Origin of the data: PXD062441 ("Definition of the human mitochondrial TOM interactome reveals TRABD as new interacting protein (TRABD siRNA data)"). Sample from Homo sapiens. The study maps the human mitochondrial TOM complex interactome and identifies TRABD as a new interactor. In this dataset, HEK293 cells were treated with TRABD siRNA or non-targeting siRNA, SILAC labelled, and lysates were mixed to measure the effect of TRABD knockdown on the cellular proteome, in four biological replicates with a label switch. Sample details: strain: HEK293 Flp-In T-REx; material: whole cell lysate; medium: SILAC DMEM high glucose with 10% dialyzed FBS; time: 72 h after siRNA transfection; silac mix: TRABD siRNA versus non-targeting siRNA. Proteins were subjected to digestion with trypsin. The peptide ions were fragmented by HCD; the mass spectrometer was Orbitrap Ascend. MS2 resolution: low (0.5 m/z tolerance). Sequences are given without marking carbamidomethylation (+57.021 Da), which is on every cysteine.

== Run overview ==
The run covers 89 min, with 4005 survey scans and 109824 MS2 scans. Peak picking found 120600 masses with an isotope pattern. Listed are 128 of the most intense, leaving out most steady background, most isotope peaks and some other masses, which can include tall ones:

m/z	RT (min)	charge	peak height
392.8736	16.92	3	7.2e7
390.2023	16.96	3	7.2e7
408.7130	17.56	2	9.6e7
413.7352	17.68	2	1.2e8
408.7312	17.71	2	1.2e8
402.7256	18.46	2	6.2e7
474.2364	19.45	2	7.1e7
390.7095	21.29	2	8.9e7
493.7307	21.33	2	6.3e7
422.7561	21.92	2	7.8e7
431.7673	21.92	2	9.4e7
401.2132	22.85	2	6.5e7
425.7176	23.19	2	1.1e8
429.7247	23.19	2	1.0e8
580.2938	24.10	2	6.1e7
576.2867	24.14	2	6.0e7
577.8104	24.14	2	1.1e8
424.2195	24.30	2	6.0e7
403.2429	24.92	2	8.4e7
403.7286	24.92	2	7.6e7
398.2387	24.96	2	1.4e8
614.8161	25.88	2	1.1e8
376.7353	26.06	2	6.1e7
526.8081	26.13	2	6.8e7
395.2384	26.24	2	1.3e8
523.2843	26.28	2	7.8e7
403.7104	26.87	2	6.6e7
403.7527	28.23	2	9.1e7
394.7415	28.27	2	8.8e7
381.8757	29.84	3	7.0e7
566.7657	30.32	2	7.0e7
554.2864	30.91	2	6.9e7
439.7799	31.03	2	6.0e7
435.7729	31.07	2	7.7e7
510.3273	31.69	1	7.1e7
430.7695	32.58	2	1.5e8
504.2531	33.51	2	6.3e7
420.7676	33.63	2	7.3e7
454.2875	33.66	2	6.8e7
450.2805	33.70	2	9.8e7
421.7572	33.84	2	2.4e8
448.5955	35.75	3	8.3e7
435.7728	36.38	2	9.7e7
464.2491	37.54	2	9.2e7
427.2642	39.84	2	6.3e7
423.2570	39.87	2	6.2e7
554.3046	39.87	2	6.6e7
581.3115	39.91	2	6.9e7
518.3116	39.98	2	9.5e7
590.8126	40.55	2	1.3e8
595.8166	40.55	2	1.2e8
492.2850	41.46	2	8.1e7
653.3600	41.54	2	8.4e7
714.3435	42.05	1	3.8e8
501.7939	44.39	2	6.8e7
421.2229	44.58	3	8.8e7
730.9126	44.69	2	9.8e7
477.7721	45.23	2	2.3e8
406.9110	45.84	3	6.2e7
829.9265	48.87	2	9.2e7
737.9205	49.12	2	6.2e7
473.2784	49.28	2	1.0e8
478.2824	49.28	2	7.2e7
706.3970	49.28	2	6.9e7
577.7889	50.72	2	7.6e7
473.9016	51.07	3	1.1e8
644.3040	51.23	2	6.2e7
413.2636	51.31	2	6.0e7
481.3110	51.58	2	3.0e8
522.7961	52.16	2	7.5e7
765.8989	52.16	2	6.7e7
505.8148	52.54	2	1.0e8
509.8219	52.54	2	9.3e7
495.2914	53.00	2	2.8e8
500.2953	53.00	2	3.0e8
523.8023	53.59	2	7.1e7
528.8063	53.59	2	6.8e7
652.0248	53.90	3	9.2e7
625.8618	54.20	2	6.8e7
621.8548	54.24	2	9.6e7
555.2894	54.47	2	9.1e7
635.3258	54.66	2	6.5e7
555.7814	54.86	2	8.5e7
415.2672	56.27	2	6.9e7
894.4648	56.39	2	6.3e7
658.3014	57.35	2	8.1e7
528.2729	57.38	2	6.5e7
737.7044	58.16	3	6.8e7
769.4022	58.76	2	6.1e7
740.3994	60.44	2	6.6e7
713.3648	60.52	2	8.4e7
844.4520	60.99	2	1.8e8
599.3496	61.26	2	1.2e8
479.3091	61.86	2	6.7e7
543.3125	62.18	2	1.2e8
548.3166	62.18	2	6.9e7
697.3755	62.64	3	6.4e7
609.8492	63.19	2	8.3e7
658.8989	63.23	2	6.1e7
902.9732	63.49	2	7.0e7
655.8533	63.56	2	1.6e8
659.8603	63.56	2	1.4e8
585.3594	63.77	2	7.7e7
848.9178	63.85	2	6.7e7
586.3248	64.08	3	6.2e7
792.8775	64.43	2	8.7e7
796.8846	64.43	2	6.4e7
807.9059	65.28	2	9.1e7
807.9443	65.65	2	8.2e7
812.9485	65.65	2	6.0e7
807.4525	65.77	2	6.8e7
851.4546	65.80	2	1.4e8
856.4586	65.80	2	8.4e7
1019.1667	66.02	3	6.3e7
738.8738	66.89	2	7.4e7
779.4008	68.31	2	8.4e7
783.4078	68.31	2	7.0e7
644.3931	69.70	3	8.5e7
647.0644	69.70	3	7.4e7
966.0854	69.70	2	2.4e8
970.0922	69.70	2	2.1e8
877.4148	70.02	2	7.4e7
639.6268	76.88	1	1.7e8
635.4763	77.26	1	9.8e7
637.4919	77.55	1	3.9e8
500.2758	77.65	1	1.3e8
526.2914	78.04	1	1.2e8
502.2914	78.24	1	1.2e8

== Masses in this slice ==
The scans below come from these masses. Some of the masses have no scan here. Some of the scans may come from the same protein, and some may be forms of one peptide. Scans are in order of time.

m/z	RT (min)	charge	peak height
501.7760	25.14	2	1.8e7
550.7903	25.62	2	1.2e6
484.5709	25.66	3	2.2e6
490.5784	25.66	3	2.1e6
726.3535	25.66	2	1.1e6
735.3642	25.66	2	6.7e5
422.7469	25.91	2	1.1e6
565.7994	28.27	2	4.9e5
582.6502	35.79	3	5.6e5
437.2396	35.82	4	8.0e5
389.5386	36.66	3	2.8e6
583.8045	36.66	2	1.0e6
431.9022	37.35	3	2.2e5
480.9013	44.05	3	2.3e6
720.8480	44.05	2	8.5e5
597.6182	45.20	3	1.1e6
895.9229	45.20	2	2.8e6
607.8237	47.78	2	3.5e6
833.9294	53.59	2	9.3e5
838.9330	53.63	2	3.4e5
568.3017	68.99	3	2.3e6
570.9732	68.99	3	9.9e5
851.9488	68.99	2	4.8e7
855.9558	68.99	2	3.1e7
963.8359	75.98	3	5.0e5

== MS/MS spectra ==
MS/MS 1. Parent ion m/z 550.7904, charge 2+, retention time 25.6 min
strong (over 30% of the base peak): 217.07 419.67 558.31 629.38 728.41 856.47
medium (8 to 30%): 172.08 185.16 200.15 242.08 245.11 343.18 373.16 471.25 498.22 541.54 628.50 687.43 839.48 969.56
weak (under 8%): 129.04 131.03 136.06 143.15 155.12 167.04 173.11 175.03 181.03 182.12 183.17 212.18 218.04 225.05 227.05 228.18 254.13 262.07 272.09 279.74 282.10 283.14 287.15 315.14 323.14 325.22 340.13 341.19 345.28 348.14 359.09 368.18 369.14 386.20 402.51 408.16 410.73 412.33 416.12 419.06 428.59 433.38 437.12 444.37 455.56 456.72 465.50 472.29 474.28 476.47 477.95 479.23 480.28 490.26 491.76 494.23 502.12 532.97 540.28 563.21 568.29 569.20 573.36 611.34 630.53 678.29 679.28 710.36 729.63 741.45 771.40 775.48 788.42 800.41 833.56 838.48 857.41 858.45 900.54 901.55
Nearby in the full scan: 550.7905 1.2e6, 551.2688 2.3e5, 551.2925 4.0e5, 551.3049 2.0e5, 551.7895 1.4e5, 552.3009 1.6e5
ID: MLQVASQASR(+10)
Certainty: confident, 99%
Peaks accounted for: 185.16 y1; 217.07 a2; 227.05 b2-H2O; 245.11 b2; 254.13 y2-H2O; 272.09 y2; 325.22 y3-H2O; 343.18 y3; 345.28 a3; 373.16 b3; 444.37 a4; 471.25 y4; 540.28 y5-H2O; 558.31 y5; 611.34 y6-H2O; 629.38 y6; 630.53 y6+i; 710.36 y7-H2O; 728.41 y7; 741.45 b7-NH3; 838.48 y8-H2O; 839.48 y8-NH3; 856.47 y8; 857.41 y8+i; 969.56 y9

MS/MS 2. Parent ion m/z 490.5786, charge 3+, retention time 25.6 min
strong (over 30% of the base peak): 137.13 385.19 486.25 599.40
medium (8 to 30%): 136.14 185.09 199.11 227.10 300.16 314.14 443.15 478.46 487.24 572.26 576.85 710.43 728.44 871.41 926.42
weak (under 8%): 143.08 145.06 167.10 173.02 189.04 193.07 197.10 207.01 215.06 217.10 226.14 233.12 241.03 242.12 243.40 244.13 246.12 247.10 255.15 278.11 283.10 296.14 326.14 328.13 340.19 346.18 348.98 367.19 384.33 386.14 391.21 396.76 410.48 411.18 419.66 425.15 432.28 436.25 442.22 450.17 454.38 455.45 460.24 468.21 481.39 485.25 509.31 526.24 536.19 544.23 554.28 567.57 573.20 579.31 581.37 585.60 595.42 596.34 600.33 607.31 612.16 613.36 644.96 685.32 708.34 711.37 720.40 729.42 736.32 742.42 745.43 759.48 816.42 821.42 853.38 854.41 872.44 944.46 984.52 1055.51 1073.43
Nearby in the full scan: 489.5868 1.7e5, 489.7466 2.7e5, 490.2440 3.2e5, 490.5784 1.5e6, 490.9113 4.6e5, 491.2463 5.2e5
ID: YK(+8)PESEELTAER(+10)
Certainty: confident, 99%
Peaks accounted for: 136.14 Imm-Y; 185.09 y1; 199.11 b3^2; 283.10 b2-NH3; 296.14 y2-H2O; 300.16 b2; 314.14 y2; 367.19 y3-H2O; 385.19 y3; 386.14 y3+i; 468.21 y4-H2O; 486.25 y4; 487.24 y4+i; 526.24 b4; 576.85 y10-H2O^2; 581.37 y5-H2O; 599.40 y5; 600.33 y5+i; 710.43 y6-H2O; 728.44 y6; 729.42 y6+i; 742.42 b6; 871.41 b7; 872.44 b7+i; 926.42 y8-H2O; 944.46 y8; 984.52 b8; 1073.43 y9

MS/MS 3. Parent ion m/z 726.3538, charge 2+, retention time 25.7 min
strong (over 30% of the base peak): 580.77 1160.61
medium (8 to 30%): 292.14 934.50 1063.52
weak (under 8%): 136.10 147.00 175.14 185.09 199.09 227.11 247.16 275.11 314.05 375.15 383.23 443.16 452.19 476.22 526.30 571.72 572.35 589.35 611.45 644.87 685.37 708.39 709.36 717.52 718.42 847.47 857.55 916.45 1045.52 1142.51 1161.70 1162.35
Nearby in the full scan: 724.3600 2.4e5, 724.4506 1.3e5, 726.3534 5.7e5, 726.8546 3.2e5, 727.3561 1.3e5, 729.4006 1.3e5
ID: YKPESEELTAER
Certainty: confident, 99%
Peaks accounted for: 175.14 y1; 275.11 b2-NH3; 292.14 b2; 476.22 y4; 571.72 y10-H2O^2; 580.77 y10^2; 589.35 y5; 644.87 y11^2; 718.42 y6; 847.47 y7; 916.45 y8-H2O; 934.50 y8; 1045.52 y9-H2O; 1063.52 y9; 1142.51 y10-H2O; 1160.61 y10; 1161.70 y10+i

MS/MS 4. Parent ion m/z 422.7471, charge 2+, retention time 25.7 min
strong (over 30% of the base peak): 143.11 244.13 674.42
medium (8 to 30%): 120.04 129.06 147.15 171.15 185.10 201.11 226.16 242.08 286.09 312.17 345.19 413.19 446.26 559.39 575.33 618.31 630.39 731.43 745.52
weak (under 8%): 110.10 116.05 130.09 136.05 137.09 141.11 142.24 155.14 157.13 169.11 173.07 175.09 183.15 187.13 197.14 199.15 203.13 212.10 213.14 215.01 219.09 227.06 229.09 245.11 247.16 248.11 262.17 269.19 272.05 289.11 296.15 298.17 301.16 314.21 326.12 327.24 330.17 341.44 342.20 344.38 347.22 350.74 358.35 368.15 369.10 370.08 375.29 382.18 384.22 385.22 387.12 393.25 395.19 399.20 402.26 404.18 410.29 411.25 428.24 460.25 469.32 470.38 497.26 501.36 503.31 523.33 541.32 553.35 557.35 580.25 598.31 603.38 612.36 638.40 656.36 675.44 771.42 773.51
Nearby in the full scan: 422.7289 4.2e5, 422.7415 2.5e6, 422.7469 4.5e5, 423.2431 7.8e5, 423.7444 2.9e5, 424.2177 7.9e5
ID: VADLTGIR
Certainty: confident, 99%
Peaks accounted for: 143.11 a2; 157.13 y1-H2O; 171.15 b2; 175.09 y1; 286.09 b3; 345.19 y3; 399.20 b4; 446.26 y4; 557.35 b6; 559.39 y5; 656.36 y6-H2O; 674.42 y6; 675.44 y6+i; 745.52 y7

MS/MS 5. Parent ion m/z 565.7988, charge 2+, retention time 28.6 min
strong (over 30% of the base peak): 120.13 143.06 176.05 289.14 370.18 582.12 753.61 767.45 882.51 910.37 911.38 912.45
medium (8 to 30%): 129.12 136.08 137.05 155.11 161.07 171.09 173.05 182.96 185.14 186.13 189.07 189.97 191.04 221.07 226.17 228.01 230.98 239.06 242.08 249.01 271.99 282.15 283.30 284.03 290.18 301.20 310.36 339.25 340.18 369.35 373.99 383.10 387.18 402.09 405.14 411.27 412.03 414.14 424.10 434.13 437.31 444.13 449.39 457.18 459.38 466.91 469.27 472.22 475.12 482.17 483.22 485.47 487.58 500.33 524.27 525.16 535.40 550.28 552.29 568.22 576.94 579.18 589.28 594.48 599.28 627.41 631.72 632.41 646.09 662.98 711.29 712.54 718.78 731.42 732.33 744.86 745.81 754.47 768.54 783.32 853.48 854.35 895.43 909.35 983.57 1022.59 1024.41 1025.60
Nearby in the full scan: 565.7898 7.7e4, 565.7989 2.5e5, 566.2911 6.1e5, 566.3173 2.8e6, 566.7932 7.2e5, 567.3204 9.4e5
ID: FTDGQLVSQK(+8)
Certainty: confident, 99%
Peaks accounted for: 155.11 y1; 221.07 a2; 370.18 y3; 469.27 y4; 767.45 y7; 768.54 y7+i; 882.51 y8; 983.57 y9

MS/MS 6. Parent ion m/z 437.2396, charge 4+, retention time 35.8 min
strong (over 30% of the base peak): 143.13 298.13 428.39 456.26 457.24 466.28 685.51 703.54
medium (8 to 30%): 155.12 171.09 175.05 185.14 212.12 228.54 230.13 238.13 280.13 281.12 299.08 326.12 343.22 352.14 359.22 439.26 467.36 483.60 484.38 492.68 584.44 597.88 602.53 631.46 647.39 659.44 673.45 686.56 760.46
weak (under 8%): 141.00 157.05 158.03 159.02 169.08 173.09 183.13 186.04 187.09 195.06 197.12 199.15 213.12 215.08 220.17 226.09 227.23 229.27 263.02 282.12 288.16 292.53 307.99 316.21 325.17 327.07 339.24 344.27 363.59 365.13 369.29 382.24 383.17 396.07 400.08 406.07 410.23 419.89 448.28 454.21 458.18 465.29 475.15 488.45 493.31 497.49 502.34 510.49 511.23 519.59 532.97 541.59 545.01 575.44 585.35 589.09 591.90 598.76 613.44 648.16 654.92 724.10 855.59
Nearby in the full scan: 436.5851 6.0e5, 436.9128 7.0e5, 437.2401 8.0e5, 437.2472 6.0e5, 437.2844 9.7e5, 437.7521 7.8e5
ID: LGETYK(+8)DHENIVIAK(+8)
Certainty: confident, 99%
Peaks accounted for: 143.13 a2; 155.12 y1; 171.09 b2; 226.09 y2; 339.24 y3; 466.28 y8^2; 647.39 y6-H2O; 673.45 y11^2

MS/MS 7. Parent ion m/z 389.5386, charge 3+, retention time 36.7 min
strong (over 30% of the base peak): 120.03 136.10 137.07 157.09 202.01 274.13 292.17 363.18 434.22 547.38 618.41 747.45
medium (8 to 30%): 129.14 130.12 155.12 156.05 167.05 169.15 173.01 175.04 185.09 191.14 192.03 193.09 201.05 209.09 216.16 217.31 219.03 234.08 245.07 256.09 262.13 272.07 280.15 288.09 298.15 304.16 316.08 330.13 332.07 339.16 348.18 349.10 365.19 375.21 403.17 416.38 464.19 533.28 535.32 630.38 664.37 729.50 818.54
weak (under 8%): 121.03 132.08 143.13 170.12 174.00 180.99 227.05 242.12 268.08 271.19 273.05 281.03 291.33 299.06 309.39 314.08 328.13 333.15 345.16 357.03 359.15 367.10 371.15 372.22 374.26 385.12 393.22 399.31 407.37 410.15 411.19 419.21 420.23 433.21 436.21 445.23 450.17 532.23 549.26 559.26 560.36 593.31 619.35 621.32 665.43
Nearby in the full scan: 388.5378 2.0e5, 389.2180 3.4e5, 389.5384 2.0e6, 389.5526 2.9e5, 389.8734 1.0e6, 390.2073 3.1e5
ID: SNFAEALAAHK(+8)
Certainty: confident, 99%
Peaks accounted for: 120.03 Imm-F; 155.12 y1; 185.09 b2-NH3; 202.01 b2; 274.13 y5^2 or y2-H2O; 292.17 y2; 345.16 y3-H2O; 363.18 y3; 374.26 y7^2; 403.17 b4-NH3 or b8^2; 420.23 b4; 434.22 y4; 547.38 y5; 549.26 b5; 618.41 y6; 619.35 y6+i; 747.45 y7; 818.54 y8

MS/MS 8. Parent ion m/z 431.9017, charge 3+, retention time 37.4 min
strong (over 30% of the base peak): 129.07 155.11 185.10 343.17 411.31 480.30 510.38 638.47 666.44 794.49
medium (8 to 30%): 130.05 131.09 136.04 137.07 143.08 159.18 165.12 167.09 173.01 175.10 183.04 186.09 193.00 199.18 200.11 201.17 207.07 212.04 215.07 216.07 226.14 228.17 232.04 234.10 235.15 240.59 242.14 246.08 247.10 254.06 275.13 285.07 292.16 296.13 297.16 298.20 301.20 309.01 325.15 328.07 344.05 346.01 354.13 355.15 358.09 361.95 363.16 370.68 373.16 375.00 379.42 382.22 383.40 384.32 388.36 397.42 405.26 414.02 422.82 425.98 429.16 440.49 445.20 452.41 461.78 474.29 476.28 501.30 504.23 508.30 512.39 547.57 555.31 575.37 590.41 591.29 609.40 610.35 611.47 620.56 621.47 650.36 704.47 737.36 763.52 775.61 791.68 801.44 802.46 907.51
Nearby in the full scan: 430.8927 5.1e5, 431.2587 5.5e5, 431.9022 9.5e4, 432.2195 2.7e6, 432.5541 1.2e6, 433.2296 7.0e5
ID: QAGDFHQVIIR(+10)
Certainty: confident, 99%
Peaks accounted for: 129.07 b3^2; 167.09 y1-H2O; 183.04 b2-NH3; 185.10 y1; 200.11 b2; 298.20 y2; 354.13 b4-H2O; 388.36 y6^2; 411.31 y3; 461.78 y7^2; 510.38 y4; 555.31 b10^2; 638.47 y5

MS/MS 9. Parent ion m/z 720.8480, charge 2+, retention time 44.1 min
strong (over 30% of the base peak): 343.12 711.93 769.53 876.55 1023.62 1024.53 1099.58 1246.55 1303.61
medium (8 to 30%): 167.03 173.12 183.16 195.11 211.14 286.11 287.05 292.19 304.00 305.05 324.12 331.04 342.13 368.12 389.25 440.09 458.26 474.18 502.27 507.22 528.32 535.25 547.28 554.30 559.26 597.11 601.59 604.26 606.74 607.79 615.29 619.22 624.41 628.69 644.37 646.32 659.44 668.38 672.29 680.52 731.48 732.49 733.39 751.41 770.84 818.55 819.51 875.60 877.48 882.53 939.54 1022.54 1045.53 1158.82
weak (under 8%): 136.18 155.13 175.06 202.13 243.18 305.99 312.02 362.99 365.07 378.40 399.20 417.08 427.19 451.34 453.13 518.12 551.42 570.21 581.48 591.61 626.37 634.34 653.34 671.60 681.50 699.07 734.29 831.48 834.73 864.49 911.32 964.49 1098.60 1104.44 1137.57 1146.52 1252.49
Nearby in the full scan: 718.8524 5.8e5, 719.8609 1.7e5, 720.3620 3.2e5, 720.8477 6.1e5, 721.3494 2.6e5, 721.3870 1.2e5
ID: HGFCGIPITDTGR(+10)
Certainty: confident, 99%
Peaks accounted for: 167.03 a2 or y1-H2O; 195.11 b2; 324.12 b3-H2O; 342.13 b3; 343.12 y3; 458.26 y4; 474.18 a4; 502.27 b4; 559.26 y5 or b5; 672.29 b6 or y6; 711.93 precursor-H2O^2; 751.41 y7-H2O or b7-H2O; 769.53 y7; 882.53 y8; 939.54 y9; 1098.60 b10; 1099.58 y10; 1246.55 y11; 1303.61 y12

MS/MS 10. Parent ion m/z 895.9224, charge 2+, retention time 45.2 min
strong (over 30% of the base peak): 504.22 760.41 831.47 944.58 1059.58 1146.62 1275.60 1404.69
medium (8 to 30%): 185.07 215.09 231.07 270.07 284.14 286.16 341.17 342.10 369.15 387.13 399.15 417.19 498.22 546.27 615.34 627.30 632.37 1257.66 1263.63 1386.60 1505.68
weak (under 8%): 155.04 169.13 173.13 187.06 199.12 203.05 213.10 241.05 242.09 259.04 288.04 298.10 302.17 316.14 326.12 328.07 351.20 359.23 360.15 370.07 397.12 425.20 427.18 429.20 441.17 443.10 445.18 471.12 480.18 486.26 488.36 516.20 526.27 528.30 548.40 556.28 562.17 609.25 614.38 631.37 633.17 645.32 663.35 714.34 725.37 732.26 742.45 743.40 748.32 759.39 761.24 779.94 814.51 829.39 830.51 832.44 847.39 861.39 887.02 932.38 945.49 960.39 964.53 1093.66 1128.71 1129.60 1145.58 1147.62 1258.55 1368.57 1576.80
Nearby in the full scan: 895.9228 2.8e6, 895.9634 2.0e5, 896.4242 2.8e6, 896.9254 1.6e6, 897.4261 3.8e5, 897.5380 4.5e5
ID: VDATEESDLAQQYGVR(+10)
Certainty: confident, 99%
Peaks accounted for: 185.07 y1; 187.06 a2; 215.09 b2; 284.14 y2; 286.16 b3; 341.17 y3; 359.23 a4; 369.15 b4-H2O; 370.07 b4-H2O+i; 387.13 b4; 486.26 y4-H2O; 498.22 b5-H2O; 504.22 y4; 516.20 b5; 614.38 y5-H2O; 615.34 y5-NH3; 627.30 b6-H2O; 632.37 y5; 633.17 y5+i; 645.32 b6; 714.34 b7-H2O; 732.26 b7; 742.45 y6-H2O; 743.40 y6-NH3; 760.41 y6; 761.24 y6+i; 814.51 y7-NH3; 829.39 b8-H2O; 831.47 y7; 832.44 y7+i; 847.39 b8; 887.02 precursor-H2O^2; 932.38 a9; 944.58 y8; 945.49 y8+i; 960.39 b9; 1059.58 y9; 1129.60 y10-NH3; 1146.62 y10; 1147.62 y10+i; 1257.66 y11-H2O; 1275.60 y11; 1386.60 y12-H2O; 1404.69 y12; 1505.68 y13; 1576.80 y14

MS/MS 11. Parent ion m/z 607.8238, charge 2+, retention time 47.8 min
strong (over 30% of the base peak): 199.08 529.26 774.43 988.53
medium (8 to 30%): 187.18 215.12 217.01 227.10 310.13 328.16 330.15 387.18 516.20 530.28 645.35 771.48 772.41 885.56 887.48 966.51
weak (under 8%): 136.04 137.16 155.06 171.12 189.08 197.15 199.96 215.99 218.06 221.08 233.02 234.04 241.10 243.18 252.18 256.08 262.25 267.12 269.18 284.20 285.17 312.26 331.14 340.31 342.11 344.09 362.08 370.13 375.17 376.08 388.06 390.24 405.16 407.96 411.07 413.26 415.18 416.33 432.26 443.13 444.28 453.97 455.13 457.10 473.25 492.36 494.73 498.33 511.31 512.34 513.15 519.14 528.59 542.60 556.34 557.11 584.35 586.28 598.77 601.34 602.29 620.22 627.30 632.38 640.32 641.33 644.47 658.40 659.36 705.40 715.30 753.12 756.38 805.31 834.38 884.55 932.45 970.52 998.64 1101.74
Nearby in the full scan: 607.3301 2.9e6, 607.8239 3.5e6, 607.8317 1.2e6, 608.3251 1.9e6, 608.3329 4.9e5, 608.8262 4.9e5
ID: LITLEEEMTK(+8)
Certainty: confident, 99%
Peaks accounted for: 137.16 y1-H2O; 155.06 y1; 199.08 a2; 227.10 b2; 256.08 y2; 310.13 b3-H2O; 328.16 b3; 387.18 y3; 388.06 y3+i; 498.33 y4-H2O; 516.20 y4; 627.30 y5-H2O; 645.35 y5; 756.38 y6-H2O; 774.43 y6; 887.48 y7; 970.52 y8-H2O; 988.53 y8

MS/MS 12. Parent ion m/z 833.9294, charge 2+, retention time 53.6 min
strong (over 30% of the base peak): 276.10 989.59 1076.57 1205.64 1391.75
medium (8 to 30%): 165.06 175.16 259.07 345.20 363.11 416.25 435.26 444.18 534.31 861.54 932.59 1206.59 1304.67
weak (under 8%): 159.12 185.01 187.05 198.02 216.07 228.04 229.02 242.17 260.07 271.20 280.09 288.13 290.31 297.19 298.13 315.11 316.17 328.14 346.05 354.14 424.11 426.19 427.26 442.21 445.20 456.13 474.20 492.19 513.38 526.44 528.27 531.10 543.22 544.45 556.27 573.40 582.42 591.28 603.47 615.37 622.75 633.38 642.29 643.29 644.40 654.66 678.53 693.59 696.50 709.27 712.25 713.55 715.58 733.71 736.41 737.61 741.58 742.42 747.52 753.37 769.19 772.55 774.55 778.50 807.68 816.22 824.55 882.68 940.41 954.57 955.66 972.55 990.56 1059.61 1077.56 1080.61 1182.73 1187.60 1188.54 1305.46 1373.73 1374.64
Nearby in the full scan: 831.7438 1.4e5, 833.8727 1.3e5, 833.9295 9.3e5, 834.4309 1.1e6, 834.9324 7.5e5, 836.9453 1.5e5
ID: FQSVESGANNVVFIR
Certainty: confident, 99%
Peaks accounted for: 175.16 y1; 259.07 b2-NH3; 271.20 y2-NH3; 276.10 b2; 288.13 y2; 345.20 b3-H2O; 363.11 b3; 435.26 y3; 444.18 b4-H2O; 534.31 y4; 591.28 b5; 615.37 y5-H2O; 633.38 y5; 747.52 y6; 861.54 y7; 932.59 y8; 972.55 y9-NH3; 989.59 y9; 990.56 y9+i; 1059.61 y10-NH3; 1076.57 y10; 1077.56 y10+i; 1187.60 y11-H2O; 1205.64 y11; 1206.59 y11+i; 1304.67 y12; 1373.73 y13-H2O; 1391.75 y13

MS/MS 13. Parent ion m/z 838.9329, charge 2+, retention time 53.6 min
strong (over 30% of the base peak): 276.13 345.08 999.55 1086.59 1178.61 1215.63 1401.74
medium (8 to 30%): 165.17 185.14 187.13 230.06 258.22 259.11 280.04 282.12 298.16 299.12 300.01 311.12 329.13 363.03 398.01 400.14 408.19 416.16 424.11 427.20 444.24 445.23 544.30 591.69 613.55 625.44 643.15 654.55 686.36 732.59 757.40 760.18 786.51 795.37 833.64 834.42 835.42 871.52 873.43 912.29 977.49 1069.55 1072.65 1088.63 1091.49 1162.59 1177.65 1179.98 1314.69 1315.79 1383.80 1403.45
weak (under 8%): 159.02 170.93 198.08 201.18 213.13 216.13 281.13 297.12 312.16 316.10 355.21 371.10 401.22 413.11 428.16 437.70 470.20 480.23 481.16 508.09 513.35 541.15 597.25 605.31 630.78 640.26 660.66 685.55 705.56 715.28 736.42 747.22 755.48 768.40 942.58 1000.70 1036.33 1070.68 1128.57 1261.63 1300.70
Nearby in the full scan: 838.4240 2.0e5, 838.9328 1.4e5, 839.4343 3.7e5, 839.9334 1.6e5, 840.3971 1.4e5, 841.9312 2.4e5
Relative to scan 12, this peptide measures about 10.01 Da heavier. Recurring here: that scan's b2 and b3. Shifted by that mass: that scan's y1 to 185.14, y2 to 298.16, y4 to 544.30, y6 to 757.40, y7 to 871.52.
ID: FQSVESGANNVVFIR(+10)
Certainty: confident, 99%
Peaks accounted for: 185.14 y1; 259.11 b2-NH3; 276.13 b2; 298.16 y2; 345.08 b3-H2O; 363.03 b3; 444.24 b4-H2O; 445.23 y3 or b4-NH3; 544.30 y4; 625.44 y5-H2O; 757.40 y6; 871.52 y7; 942.58 y8; 999.55 y9; 1000.70 y9+i; 1069.55 y10-NH3; 1070.68 y10-NH3+i; 1086.59 y10; 1215.63 y11; 1314.69 y12; 1315.79 y12+i; 1401.74 y13

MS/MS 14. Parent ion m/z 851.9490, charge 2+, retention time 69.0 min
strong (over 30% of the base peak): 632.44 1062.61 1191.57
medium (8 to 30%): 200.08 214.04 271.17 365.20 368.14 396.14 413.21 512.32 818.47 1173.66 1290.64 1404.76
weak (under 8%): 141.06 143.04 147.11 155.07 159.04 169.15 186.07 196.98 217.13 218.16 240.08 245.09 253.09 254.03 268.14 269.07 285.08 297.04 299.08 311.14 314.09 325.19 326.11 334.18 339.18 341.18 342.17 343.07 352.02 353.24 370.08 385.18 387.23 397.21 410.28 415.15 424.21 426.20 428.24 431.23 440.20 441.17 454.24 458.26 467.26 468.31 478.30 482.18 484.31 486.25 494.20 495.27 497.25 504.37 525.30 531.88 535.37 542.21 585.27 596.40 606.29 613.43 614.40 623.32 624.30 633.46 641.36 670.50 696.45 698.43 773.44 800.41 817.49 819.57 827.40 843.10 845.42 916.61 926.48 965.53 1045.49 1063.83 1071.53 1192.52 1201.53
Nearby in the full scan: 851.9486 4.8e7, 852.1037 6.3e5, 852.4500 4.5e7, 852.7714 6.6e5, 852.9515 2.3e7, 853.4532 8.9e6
ID: AAGVNVEPFWPGLFAK
Certainty: confident, 99%
Peaks accounted for: 143.04 b2; 147.11 y1; 159.04 Imm-W; 200.08 b3; 218.16 y2; 271.17 a4; 365.20 y3; 385.18 a5; 396.14 b5-NH3; 397.21 b5-NH3+i; 413.21 b5; 478.30 y4; 484.31 a6; 494.20 b6-H2O; 495.27 b6-NH3; 512.32 b6; 531.88 y9^2; 535.37 y5; 596.40 y10^2; 613.43 a7; 614.40 y6-H2O; 623.32 b7-H2O; 624.30 b7-NH3; 632.44 y6; 633.46 y6+i; 641.36 b7; 800.41 y7-H2O; 818.47 y7; 819.57 y7+i; 965.53 y8; 1045.49 y9-NH3; 1062.61 y9; 1071.53 b10; 1173.66 y10-H2O; 1191.57 y10; 1192.52 y10+i; 1290.64 y11; 1404.76 y12

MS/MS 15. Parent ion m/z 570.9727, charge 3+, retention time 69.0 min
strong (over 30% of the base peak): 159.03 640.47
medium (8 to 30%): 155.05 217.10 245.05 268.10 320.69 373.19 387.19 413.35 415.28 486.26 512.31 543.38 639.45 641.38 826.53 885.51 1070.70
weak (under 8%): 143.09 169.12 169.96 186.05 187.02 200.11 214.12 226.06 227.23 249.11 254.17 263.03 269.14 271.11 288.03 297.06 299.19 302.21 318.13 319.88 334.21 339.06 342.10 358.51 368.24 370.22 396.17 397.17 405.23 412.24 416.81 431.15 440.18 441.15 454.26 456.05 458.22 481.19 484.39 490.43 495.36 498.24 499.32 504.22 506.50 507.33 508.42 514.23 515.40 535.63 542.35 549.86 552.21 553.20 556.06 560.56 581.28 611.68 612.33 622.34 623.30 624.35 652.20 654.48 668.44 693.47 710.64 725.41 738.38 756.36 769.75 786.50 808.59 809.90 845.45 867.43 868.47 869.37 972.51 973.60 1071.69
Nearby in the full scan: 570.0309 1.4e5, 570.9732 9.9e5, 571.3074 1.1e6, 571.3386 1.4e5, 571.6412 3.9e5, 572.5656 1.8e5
Relative to scan 14, the neutral mass is about 8.01 Da heavier. Shared peaks include scan 14's b2, b3, b5 and b6. Moved by the same mass: scan 14's y1 to 155.05, y3 to 373.19, y4 to 486.26, y5 to 543.38, y6 to 640.47.
ID: AAGVNVEPFWPGLFAK(+8)
Certainty: confident, 99%
Peaks accounted for: 143.09 b2; 155.05 y1; 159.03 Imm-W; 200.11 b3; 299.19 b4; 320.69 y6^2; 373.19 y3; 413.35 b5; 486.26 y4; 512.31 b6; 543.38 y5; 624.35 b7-NH3; 640.47 y6; 738.38 b8; 826.53 y7; 885.51 b9; 973.60 y8; 1070.70 y9

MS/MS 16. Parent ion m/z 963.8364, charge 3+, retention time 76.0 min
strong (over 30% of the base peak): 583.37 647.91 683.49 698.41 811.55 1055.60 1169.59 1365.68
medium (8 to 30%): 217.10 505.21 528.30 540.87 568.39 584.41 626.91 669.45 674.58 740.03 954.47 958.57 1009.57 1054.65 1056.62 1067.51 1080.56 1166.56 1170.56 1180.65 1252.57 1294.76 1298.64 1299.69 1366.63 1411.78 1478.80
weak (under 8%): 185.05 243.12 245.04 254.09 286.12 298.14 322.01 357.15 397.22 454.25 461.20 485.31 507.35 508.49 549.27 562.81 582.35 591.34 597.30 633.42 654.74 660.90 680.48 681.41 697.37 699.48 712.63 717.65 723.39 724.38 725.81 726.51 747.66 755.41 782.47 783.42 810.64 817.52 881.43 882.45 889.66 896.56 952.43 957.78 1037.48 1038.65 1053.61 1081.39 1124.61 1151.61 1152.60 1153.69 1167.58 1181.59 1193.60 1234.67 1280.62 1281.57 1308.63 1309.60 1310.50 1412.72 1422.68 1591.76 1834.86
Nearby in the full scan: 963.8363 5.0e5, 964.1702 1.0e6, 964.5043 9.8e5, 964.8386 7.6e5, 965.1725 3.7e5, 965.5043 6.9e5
ID: ANLYPPSNTPGDALSPGGGLRPNGQTKPL
Certainty: tentative, 45%
Peaks accounted for: 357.15 y3; 528.30 b10^2; 568.39 y5-H2O; 647.91 y13^2; 740.03 y15^2; 889.66 y18^2; 958.57 b9; 1009.57 b21-H2O^2; 1037.48 b10-H2O; 1038.65 b10-H2O+i; 1055.60 b10; 1056.62 b10+i; 1067.51 b22^2; 1166.56 y24^2; 1180.65 y11; 1181.59 y11+i; 1280.62 b13-H2O; 1281.57 b13-NH3; 1294.76 y13; 1298.64 b13; 1299.69 b13+i; 1411.78 b14; 1412.72 b14+i; 1478.80 y15

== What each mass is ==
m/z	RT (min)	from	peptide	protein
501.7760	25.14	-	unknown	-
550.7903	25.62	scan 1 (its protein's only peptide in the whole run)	MLQVASQASR(+10)	WBP2 (rests on one peptide)
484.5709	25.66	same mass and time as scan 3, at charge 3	YKPESEELTAER	P4HB
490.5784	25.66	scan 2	YK(+8)PESEELTAER(+10)	P4HB
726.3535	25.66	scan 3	YKPESEELTAER	P4HB
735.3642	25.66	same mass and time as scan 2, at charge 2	YK(+8)PESEELTAER(+10)	P4HB
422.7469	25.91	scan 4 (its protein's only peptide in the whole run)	VADLTGIR	LRRC14B (rests on one peptide)
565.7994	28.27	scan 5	FTDGQLVSQK(+8)	EGLN1
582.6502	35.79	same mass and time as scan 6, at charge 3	LGETYK(+8)DHENIVIAK(+8)	P4HB
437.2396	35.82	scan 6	LGETYK(+8)DHENIVIAK(+8)	P4HB
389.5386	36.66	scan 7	SNFAEALAAHK(+8)	P4HB
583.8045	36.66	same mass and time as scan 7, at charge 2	SNFAEALAAHK(+8)	P4HB
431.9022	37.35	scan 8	QAGDFHQVIIR(+10)	CPVL
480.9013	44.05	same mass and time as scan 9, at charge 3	HGFCGIPITDTGR(+10)	IMPDH2
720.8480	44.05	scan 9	HGFCGIPITDTGR(+10)	IMPDH2
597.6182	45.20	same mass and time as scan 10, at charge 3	VDATEESDLAQQYGVR(+10)	P4HB
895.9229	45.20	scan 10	VDATEESDLAQQYGVR(+10)	P4HB
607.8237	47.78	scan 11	LITLEEEMTK(+8)	P4HB
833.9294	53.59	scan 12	FQSVESGANNVVFIR	THUMPD1
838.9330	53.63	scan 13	FQSVESGANNVVFIR(+10)	THUMPD1
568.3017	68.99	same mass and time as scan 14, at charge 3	AAGVNVEPFWPGLFAK	RPLP1
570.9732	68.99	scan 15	AAGVNVEPFWPGLFAK(+8)	RPLP1
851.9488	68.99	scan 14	AAGVNVEPFWPGLFAK	RPLP1
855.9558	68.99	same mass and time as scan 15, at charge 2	AAGVNVEPFWPGLFAK(+8)	RPLP1
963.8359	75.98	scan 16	ANLYPPSNTPGDALSPGGGLRPNGQTKPL (only a guess)	EGLN1, if the peptide is right

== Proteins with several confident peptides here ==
- Scans 2, 3, 6, 7, 10 and 11: 5 peptides of Protein disulfide-isomerase (P4HB, P07237). These scans cover residues 32-42, 82-97, 317-338 and 410-424 of its 508 residues.